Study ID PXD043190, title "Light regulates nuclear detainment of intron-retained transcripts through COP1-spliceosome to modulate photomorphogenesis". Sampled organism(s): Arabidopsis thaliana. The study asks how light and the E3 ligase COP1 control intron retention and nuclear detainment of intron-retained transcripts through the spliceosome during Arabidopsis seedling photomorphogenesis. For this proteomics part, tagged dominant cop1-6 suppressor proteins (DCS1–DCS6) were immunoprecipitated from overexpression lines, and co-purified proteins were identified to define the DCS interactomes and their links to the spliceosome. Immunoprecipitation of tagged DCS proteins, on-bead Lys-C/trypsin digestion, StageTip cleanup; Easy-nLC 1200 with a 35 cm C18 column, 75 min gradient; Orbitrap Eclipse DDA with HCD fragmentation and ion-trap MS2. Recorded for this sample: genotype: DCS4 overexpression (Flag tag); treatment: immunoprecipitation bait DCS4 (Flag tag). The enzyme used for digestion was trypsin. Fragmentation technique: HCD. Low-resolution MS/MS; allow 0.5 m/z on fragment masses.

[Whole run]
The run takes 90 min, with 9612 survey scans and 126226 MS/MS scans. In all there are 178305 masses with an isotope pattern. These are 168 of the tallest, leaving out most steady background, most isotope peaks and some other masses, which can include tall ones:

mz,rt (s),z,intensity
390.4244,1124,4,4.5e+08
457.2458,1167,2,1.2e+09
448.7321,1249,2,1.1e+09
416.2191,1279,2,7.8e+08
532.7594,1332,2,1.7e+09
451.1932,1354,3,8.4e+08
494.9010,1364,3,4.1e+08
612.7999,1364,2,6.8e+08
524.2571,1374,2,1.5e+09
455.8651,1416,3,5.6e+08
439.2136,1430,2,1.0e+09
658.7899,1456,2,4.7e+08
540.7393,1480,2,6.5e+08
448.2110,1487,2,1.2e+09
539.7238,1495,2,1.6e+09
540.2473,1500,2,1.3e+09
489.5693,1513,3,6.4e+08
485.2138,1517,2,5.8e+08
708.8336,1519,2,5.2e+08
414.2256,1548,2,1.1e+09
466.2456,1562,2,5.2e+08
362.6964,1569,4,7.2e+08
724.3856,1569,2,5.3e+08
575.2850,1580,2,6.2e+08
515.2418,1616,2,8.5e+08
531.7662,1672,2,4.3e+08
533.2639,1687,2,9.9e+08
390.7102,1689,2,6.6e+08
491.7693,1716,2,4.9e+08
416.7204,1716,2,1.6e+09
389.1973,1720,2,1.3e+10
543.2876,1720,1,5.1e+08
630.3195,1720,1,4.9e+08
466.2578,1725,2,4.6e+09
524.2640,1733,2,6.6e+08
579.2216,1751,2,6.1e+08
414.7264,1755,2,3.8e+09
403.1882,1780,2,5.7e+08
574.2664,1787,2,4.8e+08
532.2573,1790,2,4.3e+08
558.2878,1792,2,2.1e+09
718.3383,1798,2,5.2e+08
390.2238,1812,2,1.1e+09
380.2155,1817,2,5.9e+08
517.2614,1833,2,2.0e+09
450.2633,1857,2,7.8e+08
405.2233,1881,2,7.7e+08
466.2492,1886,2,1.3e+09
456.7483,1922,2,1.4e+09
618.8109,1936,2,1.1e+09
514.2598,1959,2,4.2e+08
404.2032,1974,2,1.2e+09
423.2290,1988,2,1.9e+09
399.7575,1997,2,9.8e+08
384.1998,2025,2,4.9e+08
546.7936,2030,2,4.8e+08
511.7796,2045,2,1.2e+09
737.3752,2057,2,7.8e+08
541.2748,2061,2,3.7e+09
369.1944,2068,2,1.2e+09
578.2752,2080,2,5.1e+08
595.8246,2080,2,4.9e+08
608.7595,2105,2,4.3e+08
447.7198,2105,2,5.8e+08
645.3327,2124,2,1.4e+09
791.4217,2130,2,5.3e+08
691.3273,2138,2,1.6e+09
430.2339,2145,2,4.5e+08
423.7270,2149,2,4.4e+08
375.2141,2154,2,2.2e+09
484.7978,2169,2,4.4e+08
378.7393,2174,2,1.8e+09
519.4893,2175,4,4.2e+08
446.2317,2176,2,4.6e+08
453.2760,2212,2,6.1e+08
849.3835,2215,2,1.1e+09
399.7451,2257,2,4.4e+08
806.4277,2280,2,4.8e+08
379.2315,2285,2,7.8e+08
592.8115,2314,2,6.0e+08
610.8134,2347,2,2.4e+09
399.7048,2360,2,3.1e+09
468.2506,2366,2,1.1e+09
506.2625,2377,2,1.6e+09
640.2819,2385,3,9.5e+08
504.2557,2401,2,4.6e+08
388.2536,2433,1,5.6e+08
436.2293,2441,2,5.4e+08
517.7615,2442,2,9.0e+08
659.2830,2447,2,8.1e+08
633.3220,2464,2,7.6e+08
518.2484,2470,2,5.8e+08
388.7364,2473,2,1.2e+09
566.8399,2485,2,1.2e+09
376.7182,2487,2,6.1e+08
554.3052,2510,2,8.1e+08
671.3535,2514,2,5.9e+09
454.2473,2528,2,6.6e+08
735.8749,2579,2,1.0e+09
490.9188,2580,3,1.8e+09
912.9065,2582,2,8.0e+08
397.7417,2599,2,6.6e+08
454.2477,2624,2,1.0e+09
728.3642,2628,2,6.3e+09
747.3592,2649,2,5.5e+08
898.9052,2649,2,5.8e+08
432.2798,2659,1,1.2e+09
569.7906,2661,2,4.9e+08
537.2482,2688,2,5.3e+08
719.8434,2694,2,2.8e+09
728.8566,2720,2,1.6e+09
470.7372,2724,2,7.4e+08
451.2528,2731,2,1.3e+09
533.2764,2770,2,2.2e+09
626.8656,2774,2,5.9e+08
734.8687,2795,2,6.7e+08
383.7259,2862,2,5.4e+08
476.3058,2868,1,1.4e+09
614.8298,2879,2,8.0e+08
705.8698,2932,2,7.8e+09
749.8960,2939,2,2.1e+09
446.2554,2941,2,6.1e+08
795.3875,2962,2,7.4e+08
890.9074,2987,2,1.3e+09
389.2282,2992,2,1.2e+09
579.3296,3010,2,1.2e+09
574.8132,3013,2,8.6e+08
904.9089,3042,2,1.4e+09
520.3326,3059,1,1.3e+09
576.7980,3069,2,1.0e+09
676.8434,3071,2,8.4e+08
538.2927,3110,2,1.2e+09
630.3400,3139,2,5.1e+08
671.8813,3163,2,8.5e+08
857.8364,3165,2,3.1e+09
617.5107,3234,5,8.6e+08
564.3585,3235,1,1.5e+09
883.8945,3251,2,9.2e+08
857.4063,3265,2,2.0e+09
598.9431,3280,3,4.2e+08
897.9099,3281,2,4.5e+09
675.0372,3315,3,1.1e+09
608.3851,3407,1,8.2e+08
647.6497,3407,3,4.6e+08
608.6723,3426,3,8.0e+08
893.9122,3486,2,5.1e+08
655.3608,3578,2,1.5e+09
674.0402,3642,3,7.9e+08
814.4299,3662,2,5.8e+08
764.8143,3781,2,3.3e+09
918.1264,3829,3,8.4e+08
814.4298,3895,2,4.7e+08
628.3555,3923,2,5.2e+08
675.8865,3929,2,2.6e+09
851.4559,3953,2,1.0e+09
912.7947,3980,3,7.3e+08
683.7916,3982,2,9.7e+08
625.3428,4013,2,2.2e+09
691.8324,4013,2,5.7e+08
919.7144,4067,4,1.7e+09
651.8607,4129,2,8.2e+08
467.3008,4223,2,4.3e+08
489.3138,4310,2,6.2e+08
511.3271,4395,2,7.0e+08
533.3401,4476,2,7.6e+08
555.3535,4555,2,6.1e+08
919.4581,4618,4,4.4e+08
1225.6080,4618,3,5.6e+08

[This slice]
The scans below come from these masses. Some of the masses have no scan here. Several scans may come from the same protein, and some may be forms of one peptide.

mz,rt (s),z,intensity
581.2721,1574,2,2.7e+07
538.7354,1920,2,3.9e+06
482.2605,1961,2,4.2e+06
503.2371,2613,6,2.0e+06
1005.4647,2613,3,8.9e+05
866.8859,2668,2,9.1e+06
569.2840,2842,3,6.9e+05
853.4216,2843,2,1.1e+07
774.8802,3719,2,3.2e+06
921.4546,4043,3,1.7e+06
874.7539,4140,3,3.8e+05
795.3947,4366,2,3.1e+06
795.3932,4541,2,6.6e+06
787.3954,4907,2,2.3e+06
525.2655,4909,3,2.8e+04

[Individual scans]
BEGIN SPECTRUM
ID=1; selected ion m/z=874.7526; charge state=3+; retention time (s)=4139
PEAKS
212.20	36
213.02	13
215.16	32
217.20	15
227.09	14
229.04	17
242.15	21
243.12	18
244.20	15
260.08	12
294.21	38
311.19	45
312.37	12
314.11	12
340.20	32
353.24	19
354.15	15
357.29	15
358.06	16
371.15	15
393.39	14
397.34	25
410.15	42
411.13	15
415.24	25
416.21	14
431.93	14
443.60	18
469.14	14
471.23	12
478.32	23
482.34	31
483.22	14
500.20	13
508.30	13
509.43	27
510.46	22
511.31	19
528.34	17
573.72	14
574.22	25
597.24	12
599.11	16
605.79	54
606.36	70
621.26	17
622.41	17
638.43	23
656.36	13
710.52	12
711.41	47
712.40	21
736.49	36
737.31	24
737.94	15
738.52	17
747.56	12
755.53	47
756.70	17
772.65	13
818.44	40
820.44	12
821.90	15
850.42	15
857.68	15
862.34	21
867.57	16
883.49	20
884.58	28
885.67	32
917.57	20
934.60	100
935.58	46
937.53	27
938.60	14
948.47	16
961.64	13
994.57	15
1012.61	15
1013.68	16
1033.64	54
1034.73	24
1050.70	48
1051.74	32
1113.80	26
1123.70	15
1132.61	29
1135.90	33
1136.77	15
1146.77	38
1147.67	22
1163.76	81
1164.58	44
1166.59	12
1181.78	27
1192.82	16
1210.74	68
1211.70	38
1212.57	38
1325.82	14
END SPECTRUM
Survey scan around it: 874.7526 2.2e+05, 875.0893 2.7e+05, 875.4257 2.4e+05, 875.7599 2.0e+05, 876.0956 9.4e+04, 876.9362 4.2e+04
Matched peaks:
- a2, 215.16
- y2, 294.21
- b3-H2O, 340.20
- y3, 393.39
- b4-H2O, 397.34
- b4, 415.24
- y4, 508.30
- b5, 528.34
- b11++, 599.11
- y5, 621.26
- b6-H2O, 638.43
- b6, 656.36
- y6, 736.49
- b7 or b14++, 755.53
- y7, 883.49
- b8, 884.58
- y16++, 934.60
- y8-H2O, 994.57
- y8, 1012.61
- y9, 1113.80
- y10, 1210.74
- y10 M+1, 1211.70
- y11, 1325.82
Sequences that fit:
- ELDGIQVELQATDPTEM(ox)DLDVFK, very strong
From: Actin-depolymerizing factor 3 (ADF3, Q9ZSK4)

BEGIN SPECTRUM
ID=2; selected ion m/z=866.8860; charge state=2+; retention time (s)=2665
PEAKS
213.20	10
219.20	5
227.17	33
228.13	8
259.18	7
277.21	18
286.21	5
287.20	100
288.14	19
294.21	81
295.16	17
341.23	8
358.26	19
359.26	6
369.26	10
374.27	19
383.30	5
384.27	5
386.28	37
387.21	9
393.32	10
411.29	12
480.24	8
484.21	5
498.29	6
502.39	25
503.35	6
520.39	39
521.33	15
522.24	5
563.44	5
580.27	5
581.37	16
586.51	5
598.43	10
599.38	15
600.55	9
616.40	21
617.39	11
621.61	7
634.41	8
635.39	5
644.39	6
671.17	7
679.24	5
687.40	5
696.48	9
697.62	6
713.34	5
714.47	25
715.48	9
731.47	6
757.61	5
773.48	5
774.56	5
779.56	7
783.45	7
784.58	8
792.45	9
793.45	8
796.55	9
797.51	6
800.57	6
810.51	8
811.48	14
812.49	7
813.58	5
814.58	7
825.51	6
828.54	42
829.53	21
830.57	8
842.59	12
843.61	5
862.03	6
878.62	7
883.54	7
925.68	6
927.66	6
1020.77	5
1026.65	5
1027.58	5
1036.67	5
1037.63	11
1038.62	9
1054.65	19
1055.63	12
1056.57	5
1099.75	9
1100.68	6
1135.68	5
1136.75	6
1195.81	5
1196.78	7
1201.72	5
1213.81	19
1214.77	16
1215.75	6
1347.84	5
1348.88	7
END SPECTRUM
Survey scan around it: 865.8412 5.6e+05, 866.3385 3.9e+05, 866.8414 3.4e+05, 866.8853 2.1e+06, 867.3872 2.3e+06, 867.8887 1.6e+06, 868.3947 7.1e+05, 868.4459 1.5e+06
Matched peaks:
- a3, 259.18
- y2-NH3, 277.21
- b3, 287.20
- y2, 294.21
- a4, 358.26
- b4-NH3, 369.26
- b4, 386.28
- b4 M+1, 387.21
- y4-H2O, 502.39
- y4, 520.39
- y4 M+1, 521.33
- b6-H2O, 580.27
- b6-NH3, 581.37
- b6, 598.43
- y5-H2O, 616.40
- y5, 634.41
- b8, 796.55
- b8 M+1, 797.51
- b9, 883.54
- y10, 1135.68
Sequences that fit:
- TGQVPDPTSTDNPEFQ, very strong
From: Adenosylhomocysteinase 1 (SAHH1, O23255)

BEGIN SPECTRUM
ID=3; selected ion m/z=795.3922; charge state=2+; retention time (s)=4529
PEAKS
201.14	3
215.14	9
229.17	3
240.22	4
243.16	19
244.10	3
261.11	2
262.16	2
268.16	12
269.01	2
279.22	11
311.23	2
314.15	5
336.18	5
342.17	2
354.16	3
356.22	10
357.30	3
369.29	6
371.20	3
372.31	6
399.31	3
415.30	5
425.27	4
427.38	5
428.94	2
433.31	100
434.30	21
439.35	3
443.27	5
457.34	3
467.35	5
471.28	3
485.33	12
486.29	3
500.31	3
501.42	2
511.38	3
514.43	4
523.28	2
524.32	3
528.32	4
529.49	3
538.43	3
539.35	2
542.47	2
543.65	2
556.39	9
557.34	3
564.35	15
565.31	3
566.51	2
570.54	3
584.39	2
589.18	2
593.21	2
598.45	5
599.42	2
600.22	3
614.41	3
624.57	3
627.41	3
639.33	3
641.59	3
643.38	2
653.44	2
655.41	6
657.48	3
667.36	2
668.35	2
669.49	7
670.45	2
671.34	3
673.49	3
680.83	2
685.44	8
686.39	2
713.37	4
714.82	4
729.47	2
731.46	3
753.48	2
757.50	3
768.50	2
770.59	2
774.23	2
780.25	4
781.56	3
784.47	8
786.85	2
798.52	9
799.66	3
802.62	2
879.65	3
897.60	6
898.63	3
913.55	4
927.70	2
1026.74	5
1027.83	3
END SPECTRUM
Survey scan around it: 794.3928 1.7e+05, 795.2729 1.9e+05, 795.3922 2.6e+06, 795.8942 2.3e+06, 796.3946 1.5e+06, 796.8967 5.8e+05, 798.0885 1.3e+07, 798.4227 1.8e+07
Matched peaks:
- a2, 215.14
- b2, 243.16
- y2, 279.22
- y3, 336.18
- b3, 356.22
- b3 M+1, 357.30
- y4-H2O, 415.30
- y4, 433.31
- y4 M+1, 434.30
- a4, 457.34
- b4-H2O, 467.35
- b4, 485.33
- b4 M+1, 486.29
- y5, 564.35
- y5 M+1, 565.31
- b5, 598.45
- b5 M+1, 599.42
- b6, 669.49
- b6 M+1, 670.45
- b7, 798.52
- b7 M+1, 799.66
- b8-H2O, 879.65
- b8, 897.60
- b8 M+1, 898.63
Sequences that fit:
- LELELAEVEMPGLM(ox), very strong
From: Adenosylhomocysteinase 1 (SAHH1, O23255)

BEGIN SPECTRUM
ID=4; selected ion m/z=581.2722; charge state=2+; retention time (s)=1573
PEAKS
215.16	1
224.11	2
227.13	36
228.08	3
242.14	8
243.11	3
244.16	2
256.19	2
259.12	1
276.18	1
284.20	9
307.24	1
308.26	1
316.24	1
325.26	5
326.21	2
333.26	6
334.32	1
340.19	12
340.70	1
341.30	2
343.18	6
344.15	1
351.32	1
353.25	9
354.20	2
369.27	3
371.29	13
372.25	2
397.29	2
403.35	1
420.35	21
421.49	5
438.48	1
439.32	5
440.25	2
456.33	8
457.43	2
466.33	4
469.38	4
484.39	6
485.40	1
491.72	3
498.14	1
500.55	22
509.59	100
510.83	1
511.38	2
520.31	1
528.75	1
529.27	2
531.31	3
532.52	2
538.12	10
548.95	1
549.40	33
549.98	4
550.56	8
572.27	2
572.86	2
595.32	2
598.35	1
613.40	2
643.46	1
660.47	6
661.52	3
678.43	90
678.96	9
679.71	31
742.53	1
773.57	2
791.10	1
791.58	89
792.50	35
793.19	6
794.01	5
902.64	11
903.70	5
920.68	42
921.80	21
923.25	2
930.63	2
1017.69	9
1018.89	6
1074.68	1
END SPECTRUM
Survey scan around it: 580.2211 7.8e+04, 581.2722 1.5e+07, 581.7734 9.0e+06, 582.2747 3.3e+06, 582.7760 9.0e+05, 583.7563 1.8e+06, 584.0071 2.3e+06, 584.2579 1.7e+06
Matched peaks:
- b3, 242.14
- y3, 333.26
- a4, 343.18
- b4-H2O, 353.25
- b4-H2O M+1, 354.20
- b4, 371.29
- b4 M+1, 372.25
- y4, 420.35
- y4 M+1, 421.49
- a5, 456.33
- b5-H2O, 466.33
- b5, 484.39
- b5 M+1, 485.40
- y9-H2O++, 500.55
- y9++, 509.59
- y5-H2O, 531.31
- y10++, 538.12
- y5, 549.40
- y6-H2O, 660.47
- y6-H2O M+1, 661.52
- y6, 678.43
- y7, 791.58
- y7 M+1, 792.50
- y8, 920.68
- y8 M+1, 921.80
- y9, 1017.69
Sequences that fit:
- SGPELEESGTR, very strong
From: Probable plastid-lipid-associated protein 3, chloroplastic (PAP3, O82291)

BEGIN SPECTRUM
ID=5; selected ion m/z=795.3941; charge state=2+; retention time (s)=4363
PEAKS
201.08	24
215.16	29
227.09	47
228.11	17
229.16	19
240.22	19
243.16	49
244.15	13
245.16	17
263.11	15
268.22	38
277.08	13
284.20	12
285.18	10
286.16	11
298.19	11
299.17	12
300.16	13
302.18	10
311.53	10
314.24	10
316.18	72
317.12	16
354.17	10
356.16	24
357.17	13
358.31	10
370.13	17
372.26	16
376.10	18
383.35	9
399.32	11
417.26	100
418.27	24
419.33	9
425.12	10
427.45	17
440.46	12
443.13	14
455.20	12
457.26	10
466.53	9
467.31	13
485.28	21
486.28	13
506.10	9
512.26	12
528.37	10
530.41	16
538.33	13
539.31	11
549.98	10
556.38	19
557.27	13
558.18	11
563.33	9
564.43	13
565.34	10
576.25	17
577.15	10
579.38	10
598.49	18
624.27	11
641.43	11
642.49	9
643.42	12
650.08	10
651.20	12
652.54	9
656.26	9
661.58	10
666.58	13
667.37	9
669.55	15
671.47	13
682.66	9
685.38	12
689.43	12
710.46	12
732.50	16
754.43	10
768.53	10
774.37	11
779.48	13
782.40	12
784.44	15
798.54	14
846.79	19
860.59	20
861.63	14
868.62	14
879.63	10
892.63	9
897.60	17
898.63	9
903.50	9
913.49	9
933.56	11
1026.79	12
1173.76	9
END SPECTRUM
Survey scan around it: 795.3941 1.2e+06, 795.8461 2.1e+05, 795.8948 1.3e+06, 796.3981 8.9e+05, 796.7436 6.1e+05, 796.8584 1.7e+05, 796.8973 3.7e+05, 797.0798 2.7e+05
Same precursor as scan 3, but 3 min earlier. A modification may sit on another residue here, which would move the fragments between the two sites. Recurring here: scan 3's b2, b3, b4, b5, b6, b7, b8 and y5.
Matched peaks:
- a2, 215.16
- b2, 243.16
- y2-H2O, 245.16
- y2, 263.11
- y3-H2O, 302.18
- b3, 356.16
- y4, 417.26
- y4 M+1, 418.27
- a4, 457.26
- b4-H2O, 467.31
- b4, 485.28
- y5, 564.43
- b5, 598.49
- a6, 641.43
- b6, 669.55
- y7-H2O, 774.37
- b7, 798.54
- b8, 897.60
- b8 M+1, 898.63
Sequences that fit:
- LELELAEVEM(ox)PGLM, very strong
From: Adenosylhomocysteinase 1 (SAHH1, O23255)

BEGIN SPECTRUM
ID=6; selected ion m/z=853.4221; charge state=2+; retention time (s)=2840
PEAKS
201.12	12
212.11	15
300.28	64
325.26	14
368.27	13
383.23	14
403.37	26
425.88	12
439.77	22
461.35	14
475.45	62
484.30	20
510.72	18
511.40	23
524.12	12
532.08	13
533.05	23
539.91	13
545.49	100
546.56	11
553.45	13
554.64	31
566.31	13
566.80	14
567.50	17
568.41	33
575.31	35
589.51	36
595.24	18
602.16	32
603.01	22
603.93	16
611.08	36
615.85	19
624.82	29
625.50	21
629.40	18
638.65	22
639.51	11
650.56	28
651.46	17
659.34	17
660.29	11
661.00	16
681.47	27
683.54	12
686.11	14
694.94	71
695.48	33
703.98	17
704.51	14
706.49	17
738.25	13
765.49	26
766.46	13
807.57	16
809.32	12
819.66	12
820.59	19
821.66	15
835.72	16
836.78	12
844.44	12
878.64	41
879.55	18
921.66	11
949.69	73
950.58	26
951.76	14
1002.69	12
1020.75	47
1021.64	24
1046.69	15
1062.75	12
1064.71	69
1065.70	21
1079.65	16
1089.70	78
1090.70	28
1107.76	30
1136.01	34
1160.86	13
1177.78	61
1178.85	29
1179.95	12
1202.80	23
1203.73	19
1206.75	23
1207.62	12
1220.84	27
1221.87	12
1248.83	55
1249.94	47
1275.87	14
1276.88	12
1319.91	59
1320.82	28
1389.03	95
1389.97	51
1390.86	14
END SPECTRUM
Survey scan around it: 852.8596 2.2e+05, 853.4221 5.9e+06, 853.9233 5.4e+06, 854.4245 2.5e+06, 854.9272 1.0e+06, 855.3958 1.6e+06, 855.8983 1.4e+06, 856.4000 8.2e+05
Matched peaks:
- b3 or y3, 300.28
- b9++, 475.45
- b11++, 589.51
- b7, 683.54
- b8, 820.59
- b9, 949.69
- b9 M+1, 950.58
- b10-H2O, 1046.69
- b10, 1064.71
- b10 M+1, 1065.70
- b11, 1177.78
- b11 M+1, 1178.85
- a12, 1220.84
- b12, 1248.83
- b12 M+1, 1249.94
- b13, 1319.91
- b13 M+1, 1320.82
Sequences that fit:
- IGEPGQTHEDLAASLPA, strong
From: Actin-depolymerizing factor 3 (ADF3, Q9ZSK4)

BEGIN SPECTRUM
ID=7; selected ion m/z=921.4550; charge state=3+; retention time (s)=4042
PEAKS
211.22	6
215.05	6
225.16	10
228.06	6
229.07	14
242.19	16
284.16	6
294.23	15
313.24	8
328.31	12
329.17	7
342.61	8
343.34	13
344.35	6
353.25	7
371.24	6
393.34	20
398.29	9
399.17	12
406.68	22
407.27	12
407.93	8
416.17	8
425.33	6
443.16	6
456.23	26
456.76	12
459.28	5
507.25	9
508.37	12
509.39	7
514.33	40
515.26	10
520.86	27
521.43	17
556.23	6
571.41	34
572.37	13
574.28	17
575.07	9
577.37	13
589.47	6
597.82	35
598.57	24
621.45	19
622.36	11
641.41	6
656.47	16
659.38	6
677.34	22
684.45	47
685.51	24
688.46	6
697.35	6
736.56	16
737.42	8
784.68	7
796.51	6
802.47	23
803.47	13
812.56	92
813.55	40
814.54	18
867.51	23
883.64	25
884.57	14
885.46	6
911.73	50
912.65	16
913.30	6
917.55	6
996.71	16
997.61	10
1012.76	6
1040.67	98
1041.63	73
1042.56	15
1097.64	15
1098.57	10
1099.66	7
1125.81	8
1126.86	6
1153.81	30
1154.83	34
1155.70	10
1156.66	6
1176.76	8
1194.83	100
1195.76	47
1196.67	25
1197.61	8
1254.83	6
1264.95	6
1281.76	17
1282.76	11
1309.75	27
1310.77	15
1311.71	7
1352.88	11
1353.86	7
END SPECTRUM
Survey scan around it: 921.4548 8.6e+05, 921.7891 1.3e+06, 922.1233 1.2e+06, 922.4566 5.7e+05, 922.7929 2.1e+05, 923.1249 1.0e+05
Relative to scan 1, the neutral mass is about 140.11 Da heavier. The peaks in common include that scan's y2, y3, y4, y5 and y6.
Matched peaks:
- y2, 294.23
- y3, 393.34
- y4, 508.37
- b4, 514.33
- b4 M+1, 515.26
- b9++, 520.86
- b5, 571.41
- b5 M+1, 572.37
- b10++, 577.37
- y10++, 597.82
- y5, 621.45
- a6, 656.47
- b6, 684.45
- b6 M+1, 685.51
- y6, 736.56
- y6 M+1, 737.42
- y14-H2O++, 796.51
- b7, 812.56
- b7 M+1, 813.55
- y7, 867.51
- a8, 883.64
- b8, 911.73
- b8 M+1, 912.65
- y16-H2O++, 917.55
- y8, 996.71
- y8 M+1, 997.61
- b9, 1040.67
- b9 M+1, 1041.63
- y9, 1097.64
- y9 M+1, 1098.57
- b10, 1153.81
- y10, 1194.83
- y10 M+1, 1195.76
- b11, 1281.76
- b11 M+1, 1282.76
- y11, 1309.75
- y11 M+1, 1310.77
- b12, 1352.88
- b12 M+1, 1353.86
Sequences that fit:
- RELDGIQVELQATDPTEMDLDVFK, very strong
From: Actin-depolymerizing factor 3 (ADF3, Q9ZSK4)

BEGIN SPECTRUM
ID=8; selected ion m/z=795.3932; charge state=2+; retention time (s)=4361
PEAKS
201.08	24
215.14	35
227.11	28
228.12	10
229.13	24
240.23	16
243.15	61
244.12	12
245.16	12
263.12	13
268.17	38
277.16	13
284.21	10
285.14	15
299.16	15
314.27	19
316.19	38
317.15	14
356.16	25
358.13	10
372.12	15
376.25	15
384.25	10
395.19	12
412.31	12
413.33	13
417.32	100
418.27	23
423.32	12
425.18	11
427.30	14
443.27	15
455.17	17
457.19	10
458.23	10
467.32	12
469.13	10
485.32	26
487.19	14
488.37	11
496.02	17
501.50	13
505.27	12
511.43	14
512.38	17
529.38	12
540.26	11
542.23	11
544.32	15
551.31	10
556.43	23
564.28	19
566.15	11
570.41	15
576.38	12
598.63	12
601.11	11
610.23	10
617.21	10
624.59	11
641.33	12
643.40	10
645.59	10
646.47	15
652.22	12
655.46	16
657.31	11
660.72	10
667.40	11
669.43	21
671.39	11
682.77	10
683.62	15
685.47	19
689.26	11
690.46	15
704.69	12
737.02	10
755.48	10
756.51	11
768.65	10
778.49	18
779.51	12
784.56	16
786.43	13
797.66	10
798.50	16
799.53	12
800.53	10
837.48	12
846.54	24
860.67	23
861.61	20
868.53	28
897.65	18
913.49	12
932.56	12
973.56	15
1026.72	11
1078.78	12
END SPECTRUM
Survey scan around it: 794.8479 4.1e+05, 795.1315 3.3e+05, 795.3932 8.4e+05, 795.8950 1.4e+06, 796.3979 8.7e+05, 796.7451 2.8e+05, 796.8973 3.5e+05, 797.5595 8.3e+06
The same precursor as scan 5 and at about the same time. The peaks in common include scan 5's b2, b3, b4, b6, b7, y2, y4 and y5.
Matched peaks:
- a2, 215.14
- b2, 243.15
- y2, 263.12
- b3, 356.16
- y4, 417.32
- y4 M+1, 418.27
- b4-H2O, 467.32
- b4, 485.32
- y5, 564.28
- a5, 570.41
- b6, 669.43
- precursor-H2O++, 786.43
- b7, 798.50
Sequences that fit:
- LELELAEVEM(ox)PGLM, very strong
From: Adenosylhomocysteinase 1 (SAHH1, O23255)

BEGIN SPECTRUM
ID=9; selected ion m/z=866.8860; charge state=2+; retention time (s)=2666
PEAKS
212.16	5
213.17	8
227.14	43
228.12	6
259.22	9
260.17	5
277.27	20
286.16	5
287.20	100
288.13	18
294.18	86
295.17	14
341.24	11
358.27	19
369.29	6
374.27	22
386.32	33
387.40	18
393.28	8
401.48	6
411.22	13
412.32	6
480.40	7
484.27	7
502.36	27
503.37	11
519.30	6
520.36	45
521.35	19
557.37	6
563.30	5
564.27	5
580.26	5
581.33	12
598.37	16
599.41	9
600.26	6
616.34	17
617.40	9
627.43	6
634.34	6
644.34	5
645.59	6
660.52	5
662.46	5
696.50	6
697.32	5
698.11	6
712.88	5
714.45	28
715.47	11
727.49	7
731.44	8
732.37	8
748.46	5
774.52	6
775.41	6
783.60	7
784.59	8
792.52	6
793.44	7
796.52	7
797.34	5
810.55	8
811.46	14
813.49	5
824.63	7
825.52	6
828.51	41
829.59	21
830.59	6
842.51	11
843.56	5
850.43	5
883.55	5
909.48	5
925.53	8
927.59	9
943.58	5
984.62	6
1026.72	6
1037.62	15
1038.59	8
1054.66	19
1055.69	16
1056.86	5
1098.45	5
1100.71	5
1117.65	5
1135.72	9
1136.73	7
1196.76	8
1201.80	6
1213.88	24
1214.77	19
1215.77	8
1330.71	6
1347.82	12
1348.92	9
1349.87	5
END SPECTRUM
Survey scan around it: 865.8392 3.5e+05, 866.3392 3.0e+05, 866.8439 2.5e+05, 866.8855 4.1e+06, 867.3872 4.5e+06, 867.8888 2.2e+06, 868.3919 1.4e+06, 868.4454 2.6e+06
The same precursor as scan 2 and at about the same time. The peaks in common include that scan's b4, b6, b8, b9, y2, y4, y5 and y10.
Matched peaks:
- a3, 259.22
- y2-NH3, 277.27
- b3, 287.20
- y2, 294.18
- a4, 358.27
- b4-NH3, 369.29
- b4, 386.32
- y4-H2O, 502.36
- y4-H2O M+1, 503.37
- y4, 520.36
- y4 M+1, 521.35
- b6-NH3, 581.33
- b6, 598.37
- y5-H2O, 616.34
- y5-H2O M+1, 617.40
- y5, 634.34
- y6-H2O, 731.44
- y6-NH3, 732.37
- b8, 796.52
- y7, 850.43
- b9, 883.55
- b10, 984.62
- y10-H2O, 1117.65
- y10, 1135.72
- y10 M+1, 1136.73
- y12-NH3, 1330.71
Sequences that fit:
- TGQVPDPTSTDNPEFQ, very strong
From: Adenosylhomocysteinase 1 (SAHH1, O23255)

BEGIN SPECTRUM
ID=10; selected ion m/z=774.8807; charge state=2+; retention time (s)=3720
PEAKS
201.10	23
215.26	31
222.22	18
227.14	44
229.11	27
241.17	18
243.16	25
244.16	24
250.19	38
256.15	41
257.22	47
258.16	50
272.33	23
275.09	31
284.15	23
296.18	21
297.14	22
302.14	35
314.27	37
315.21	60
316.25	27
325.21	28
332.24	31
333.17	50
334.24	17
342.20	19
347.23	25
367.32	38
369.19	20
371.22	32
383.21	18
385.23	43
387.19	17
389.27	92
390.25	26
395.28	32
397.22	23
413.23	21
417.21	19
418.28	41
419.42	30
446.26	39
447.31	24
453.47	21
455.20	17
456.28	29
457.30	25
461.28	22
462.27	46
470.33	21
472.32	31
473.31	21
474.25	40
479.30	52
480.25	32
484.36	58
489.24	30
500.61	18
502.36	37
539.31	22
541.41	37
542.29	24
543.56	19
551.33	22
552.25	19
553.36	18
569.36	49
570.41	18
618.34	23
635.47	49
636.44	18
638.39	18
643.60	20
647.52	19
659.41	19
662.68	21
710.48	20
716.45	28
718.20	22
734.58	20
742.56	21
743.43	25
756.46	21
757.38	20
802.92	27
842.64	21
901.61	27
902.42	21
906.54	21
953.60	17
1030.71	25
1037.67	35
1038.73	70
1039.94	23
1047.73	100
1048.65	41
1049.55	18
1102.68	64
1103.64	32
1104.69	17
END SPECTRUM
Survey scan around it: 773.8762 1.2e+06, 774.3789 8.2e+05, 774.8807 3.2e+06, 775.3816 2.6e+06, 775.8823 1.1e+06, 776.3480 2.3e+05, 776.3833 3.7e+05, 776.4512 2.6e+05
Matched peaks:
- y2-H2O, 257.22
- y2, 275.09
- y3-H2O, 314.27
- y3, 332.24
- b4-H2O, 371.22
- b4, 389.27
- b4 M+1, 390.25
- y4-H2O, 461.28
- y4, 479.30
- b5-H2O, 484.36
- b5, 502.36
- y6-NH3, 618.34
- y6, 635.47
- y6 M+1, 636.44
- b7-H2O, 710.48
- y7, 734.58
- b10-H2O, 953.60
- y10, 1047.73
- y10 M+1, 1048.65
Sequences that fit:
- SSVDLPESVGVFGQQ, very strong
From: Probable plastid-lipid-associated protein 3, chloroplastic (PAP3, O82291)

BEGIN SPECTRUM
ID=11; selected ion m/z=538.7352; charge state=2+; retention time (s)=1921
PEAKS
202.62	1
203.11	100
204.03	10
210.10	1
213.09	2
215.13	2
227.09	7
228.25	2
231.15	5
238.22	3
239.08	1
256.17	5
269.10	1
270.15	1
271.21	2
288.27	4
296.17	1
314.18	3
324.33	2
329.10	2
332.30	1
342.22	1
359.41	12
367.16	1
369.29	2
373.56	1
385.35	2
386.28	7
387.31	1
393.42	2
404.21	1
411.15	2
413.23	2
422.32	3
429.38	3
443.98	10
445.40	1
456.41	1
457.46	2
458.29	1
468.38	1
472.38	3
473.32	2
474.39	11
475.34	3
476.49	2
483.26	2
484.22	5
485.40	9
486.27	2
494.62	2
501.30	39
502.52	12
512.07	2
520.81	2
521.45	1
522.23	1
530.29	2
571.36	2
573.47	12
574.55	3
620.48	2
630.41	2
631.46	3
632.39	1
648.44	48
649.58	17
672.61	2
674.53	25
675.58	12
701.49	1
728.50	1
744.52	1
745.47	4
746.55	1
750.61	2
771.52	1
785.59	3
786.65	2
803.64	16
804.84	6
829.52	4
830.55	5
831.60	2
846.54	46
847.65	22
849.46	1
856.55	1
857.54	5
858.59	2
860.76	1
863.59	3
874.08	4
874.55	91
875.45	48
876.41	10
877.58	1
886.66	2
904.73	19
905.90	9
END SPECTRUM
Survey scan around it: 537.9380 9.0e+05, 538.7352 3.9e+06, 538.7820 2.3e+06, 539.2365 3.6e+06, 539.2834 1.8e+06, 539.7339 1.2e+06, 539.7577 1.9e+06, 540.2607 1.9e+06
Matched peaks:
- y2, 203.11
- b2, 271.21
- y3-H2O, 314.18
- b3, 386.28
- b3 M+1, 387.31
- y4, 429.38
- b4-NH3, 484.22
- b4, 501.30
- b5-NH3, 631.46
- b5-NH3 M+1, 632.39
- b5, 648.44
- b5 M+1, 649.58
- b6, 745.47
- b6 M+1, 746.55
- b7-NH3, 857.54
- b7-NH3 M+1, 858.59
- b7, 874.55
- b7 M+1, 875.45
Sequences that fit:
- RNDDFPEPS, very strong
From: AT4G23670 protein (At4g23670, Q9SUR0)

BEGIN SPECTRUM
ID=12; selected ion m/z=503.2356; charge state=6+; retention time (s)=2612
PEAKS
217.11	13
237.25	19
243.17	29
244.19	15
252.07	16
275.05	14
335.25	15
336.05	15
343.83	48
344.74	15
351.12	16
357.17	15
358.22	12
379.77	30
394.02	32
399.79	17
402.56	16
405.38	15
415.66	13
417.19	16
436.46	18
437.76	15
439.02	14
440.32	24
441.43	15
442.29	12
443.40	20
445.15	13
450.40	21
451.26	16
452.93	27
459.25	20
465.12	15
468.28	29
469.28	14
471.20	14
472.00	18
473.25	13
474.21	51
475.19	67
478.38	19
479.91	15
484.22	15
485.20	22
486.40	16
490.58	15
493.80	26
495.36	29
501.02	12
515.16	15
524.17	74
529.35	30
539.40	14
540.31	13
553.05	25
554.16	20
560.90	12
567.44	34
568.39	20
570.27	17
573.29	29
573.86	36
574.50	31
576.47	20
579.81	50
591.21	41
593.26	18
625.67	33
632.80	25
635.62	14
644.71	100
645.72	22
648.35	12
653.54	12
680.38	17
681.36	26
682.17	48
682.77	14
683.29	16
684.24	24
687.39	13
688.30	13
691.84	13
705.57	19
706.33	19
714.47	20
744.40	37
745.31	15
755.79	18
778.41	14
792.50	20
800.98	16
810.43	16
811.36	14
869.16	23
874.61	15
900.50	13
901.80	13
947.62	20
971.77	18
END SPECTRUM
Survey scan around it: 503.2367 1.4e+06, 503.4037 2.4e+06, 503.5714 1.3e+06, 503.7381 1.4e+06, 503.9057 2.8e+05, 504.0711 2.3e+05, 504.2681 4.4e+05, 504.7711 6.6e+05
Matched peaks:
- b2, 217.11
- y2, 243.17
- b4, 468.28
- y8++, 474.21
- y4, 495.36
- b5, 567.44
- y15+++, 579.81
- b16+++, 591.21
- y16+++, 625.67
- y17+++, 644.71
- y6, 681.36
- y18+++, 682.17
- b6, 714.47
- y7, 810.43
- y15++, 869.16
- b8, 900.50
Sequences that fit:
- SENHVFADAIGHHIQNVVVHEGEHDSH, very strong
From: AT4G23670 protein (At4g23670, Q9SUR0)

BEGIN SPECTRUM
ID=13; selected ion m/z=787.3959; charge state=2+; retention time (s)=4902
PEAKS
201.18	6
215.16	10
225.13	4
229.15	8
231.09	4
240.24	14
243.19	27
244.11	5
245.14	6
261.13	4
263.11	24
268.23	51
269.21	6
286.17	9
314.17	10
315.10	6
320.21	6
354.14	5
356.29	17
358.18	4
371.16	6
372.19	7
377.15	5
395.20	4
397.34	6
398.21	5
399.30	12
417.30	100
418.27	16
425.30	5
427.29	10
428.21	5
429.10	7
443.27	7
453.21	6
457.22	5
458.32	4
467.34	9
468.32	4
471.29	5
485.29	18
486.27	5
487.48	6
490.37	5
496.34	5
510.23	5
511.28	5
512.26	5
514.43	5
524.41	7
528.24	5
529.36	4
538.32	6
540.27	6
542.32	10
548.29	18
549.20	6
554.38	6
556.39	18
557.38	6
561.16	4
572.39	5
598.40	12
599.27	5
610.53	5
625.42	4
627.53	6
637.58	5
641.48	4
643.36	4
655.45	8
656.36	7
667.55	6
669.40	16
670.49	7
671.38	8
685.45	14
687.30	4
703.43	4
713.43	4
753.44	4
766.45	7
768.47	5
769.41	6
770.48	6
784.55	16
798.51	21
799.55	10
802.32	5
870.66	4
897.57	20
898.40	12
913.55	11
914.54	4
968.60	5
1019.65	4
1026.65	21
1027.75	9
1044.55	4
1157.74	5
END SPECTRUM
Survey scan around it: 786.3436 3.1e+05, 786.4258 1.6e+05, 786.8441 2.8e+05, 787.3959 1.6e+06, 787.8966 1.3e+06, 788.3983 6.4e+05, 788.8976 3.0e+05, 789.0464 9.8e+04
Against scan 3, the neutral mass is about 15.99 Da lighter. Recurring here: scan 3's b2, b3, b4, b5, b6, b7 and b8. Shifted by that mass: that scan's y2 to 263.11, y3 to 320.21, y4 to 417.30, y5 to 548.29.
Matched peaks:
- a2, 215.16
- b2-H2O, 225.13
- b2, 243.19
- y2-H2O, 245.14
- y2, 263.11
- y3, 320.21
- b3, 356.29
- y4-H2O, 399.30
- y4, 417.30
- y4 M+1, 418.27
- a4, 457.22
- b4-H2O, 467.34
- b4, 485.29
- b4 M+1, 486.27
- y5, 548.29
- y5 M+1, 549.20
- b5, 598.40
- b5 M+1, 599.27
- a6, 641.48
- b6, 669.40
- b6 M+1, 670.49
- a7, 770.48
- b7, 798.51
- b7 M+1, 799.55
- b8, 897.57
- b8 M+1, 898.40
- b9, 1026.65
- b9 M+1, 1027.75
- b10, 1157.74
Sequences that fit:
- LELELAEVEMPGLM, very strong
From: Adenosylhomocysteinase 1 (SAHH1, O23255)

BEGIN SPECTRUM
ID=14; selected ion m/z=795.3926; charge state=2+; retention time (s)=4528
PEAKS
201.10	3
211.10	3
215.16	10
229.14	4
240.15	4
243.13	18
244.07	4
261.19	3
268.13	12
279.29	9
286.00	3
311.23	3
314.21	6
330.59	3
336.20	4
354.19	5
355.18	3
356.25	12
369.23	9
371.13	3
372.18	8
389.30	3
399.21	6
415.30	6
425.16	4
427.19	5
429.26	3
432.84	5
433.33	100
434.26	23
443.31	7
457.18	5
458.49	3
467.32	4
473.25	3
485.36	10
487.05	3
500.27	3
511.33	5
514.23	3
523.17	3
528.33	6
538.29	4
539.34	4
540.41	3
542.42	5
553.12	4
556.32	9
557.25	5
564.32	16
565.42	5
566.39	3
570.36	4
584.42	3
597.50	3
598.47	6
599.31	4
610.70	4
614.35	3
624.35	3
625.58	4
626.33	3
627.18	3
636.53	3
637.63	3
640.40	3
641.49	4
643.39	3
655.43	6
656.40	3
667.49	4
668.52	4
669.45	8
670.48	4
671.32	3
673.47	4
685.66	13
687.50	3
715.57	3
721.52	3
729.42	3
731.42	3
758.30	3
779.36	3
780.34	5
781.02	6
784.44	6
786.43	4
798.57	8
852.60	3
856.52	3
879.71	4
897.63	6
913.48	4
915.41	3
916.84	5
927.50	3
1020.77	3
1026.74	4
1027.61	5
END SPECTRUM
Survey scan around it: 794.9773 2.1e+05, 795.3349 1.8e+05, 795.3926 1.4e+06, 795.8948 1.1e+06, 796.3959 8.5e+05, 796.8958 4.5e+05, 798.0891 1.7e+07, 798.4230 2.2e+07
Same precursor as scan 3 and at about the same time. Recurring here: that scan's b5, b6, b7, b8, y2, y3, y4 and y5.
Matched peaks:
- a2, 215.16
- b2, 243.13
- y2-H2O, 261.19
- y2, 279.29
- y3, 336.20
- b3, 356.25
- y4-H2O, 415.30
- y4, 433.33
- y4 M+1, 434.26
- b4-H2O, 467.32
- b4, 485.36
- y5, 564.32
- y5 M+1, 565.42
- b5, 598.47
- a6, 641.49
- b6, 669.45
- b6 M+1, 670.48
- b7, 798.57
- b8, 897.63
Sequences that fit:
- LELELAEVEMPGLM(ox), very strong
From: Adenosylhomocysteinase 1 (SAHH1, O23255)

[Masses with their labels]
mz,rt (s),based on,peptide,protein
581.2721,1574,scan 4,SGPELEESGTR,PAP3
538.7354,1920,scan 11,RNDDFPEPS,AT4G23670 protein (Q9SUR0)
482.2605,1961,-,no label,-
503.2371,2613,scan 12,SENHVFADAIGHHIQNVVVHEGEHDSH,AT4G23670 protein (Q9SUR0)
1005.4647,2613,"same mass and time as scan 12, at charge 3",SENHVFADAIGHHIQNVVVHEGEHDSH,AT4G23670 protein (Q9SUR0)
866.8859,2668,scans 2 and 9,TGQVPDPTSTDNPEFQ,SAHH1
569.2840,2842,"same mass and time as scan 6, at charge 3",IGEPGQTHEDLAASLPA,ADF3
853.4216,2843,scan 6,IGEPGQTHEDLAASLPA,ADF3
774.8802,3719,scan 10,SSVDLPESVGVFGQQ,PAP3
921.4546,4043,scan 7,RELDGIQVELQATDPTEMDLDVFK,ADF3
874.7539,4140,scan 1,ELDGIQVELQATDPTEM(ox)DLDVFK,ADF3
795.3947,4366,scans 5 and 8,LELELAEVEM(ox)PGLM,SAHH1
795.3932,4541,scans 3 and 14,LELELAEVEMPGLM(ox),SAHH1
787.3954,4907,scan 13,LELELAEVEMPGLM,SAHH1
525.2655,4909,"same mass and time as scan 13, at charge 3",LELELAEVEMPGLM,SAHH1

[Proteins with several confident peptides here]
- Scans 1, 6 and 7: 3 peptides of Actin-depolymerizing factor 3 (ADF3, Q9ZSK4). These scans cover residues 46-62 and 112-135 of its 139 residues.
- Scans 2, 3, 5, 8, 9, 13 and 14: 2 peptides of Adenosylhomocysteinase 1 (SAHH1, O23255). These scans cover residues 27-40 and 160-175 of its 485 residues.
- Scans 4 and 10: 2 peptides of Probable plastid-lipid-associated protein 3, chloroplastic (PAP3, O82291). These scans cover residues 105-115 and 288-302 of its 376 residues.
- Scans 11 and 12: 2 peptides of AT4G23670 protein (At4g23670, Q9SUR0). These scans cover residues 26-52 and 123-131 of its 151 residues.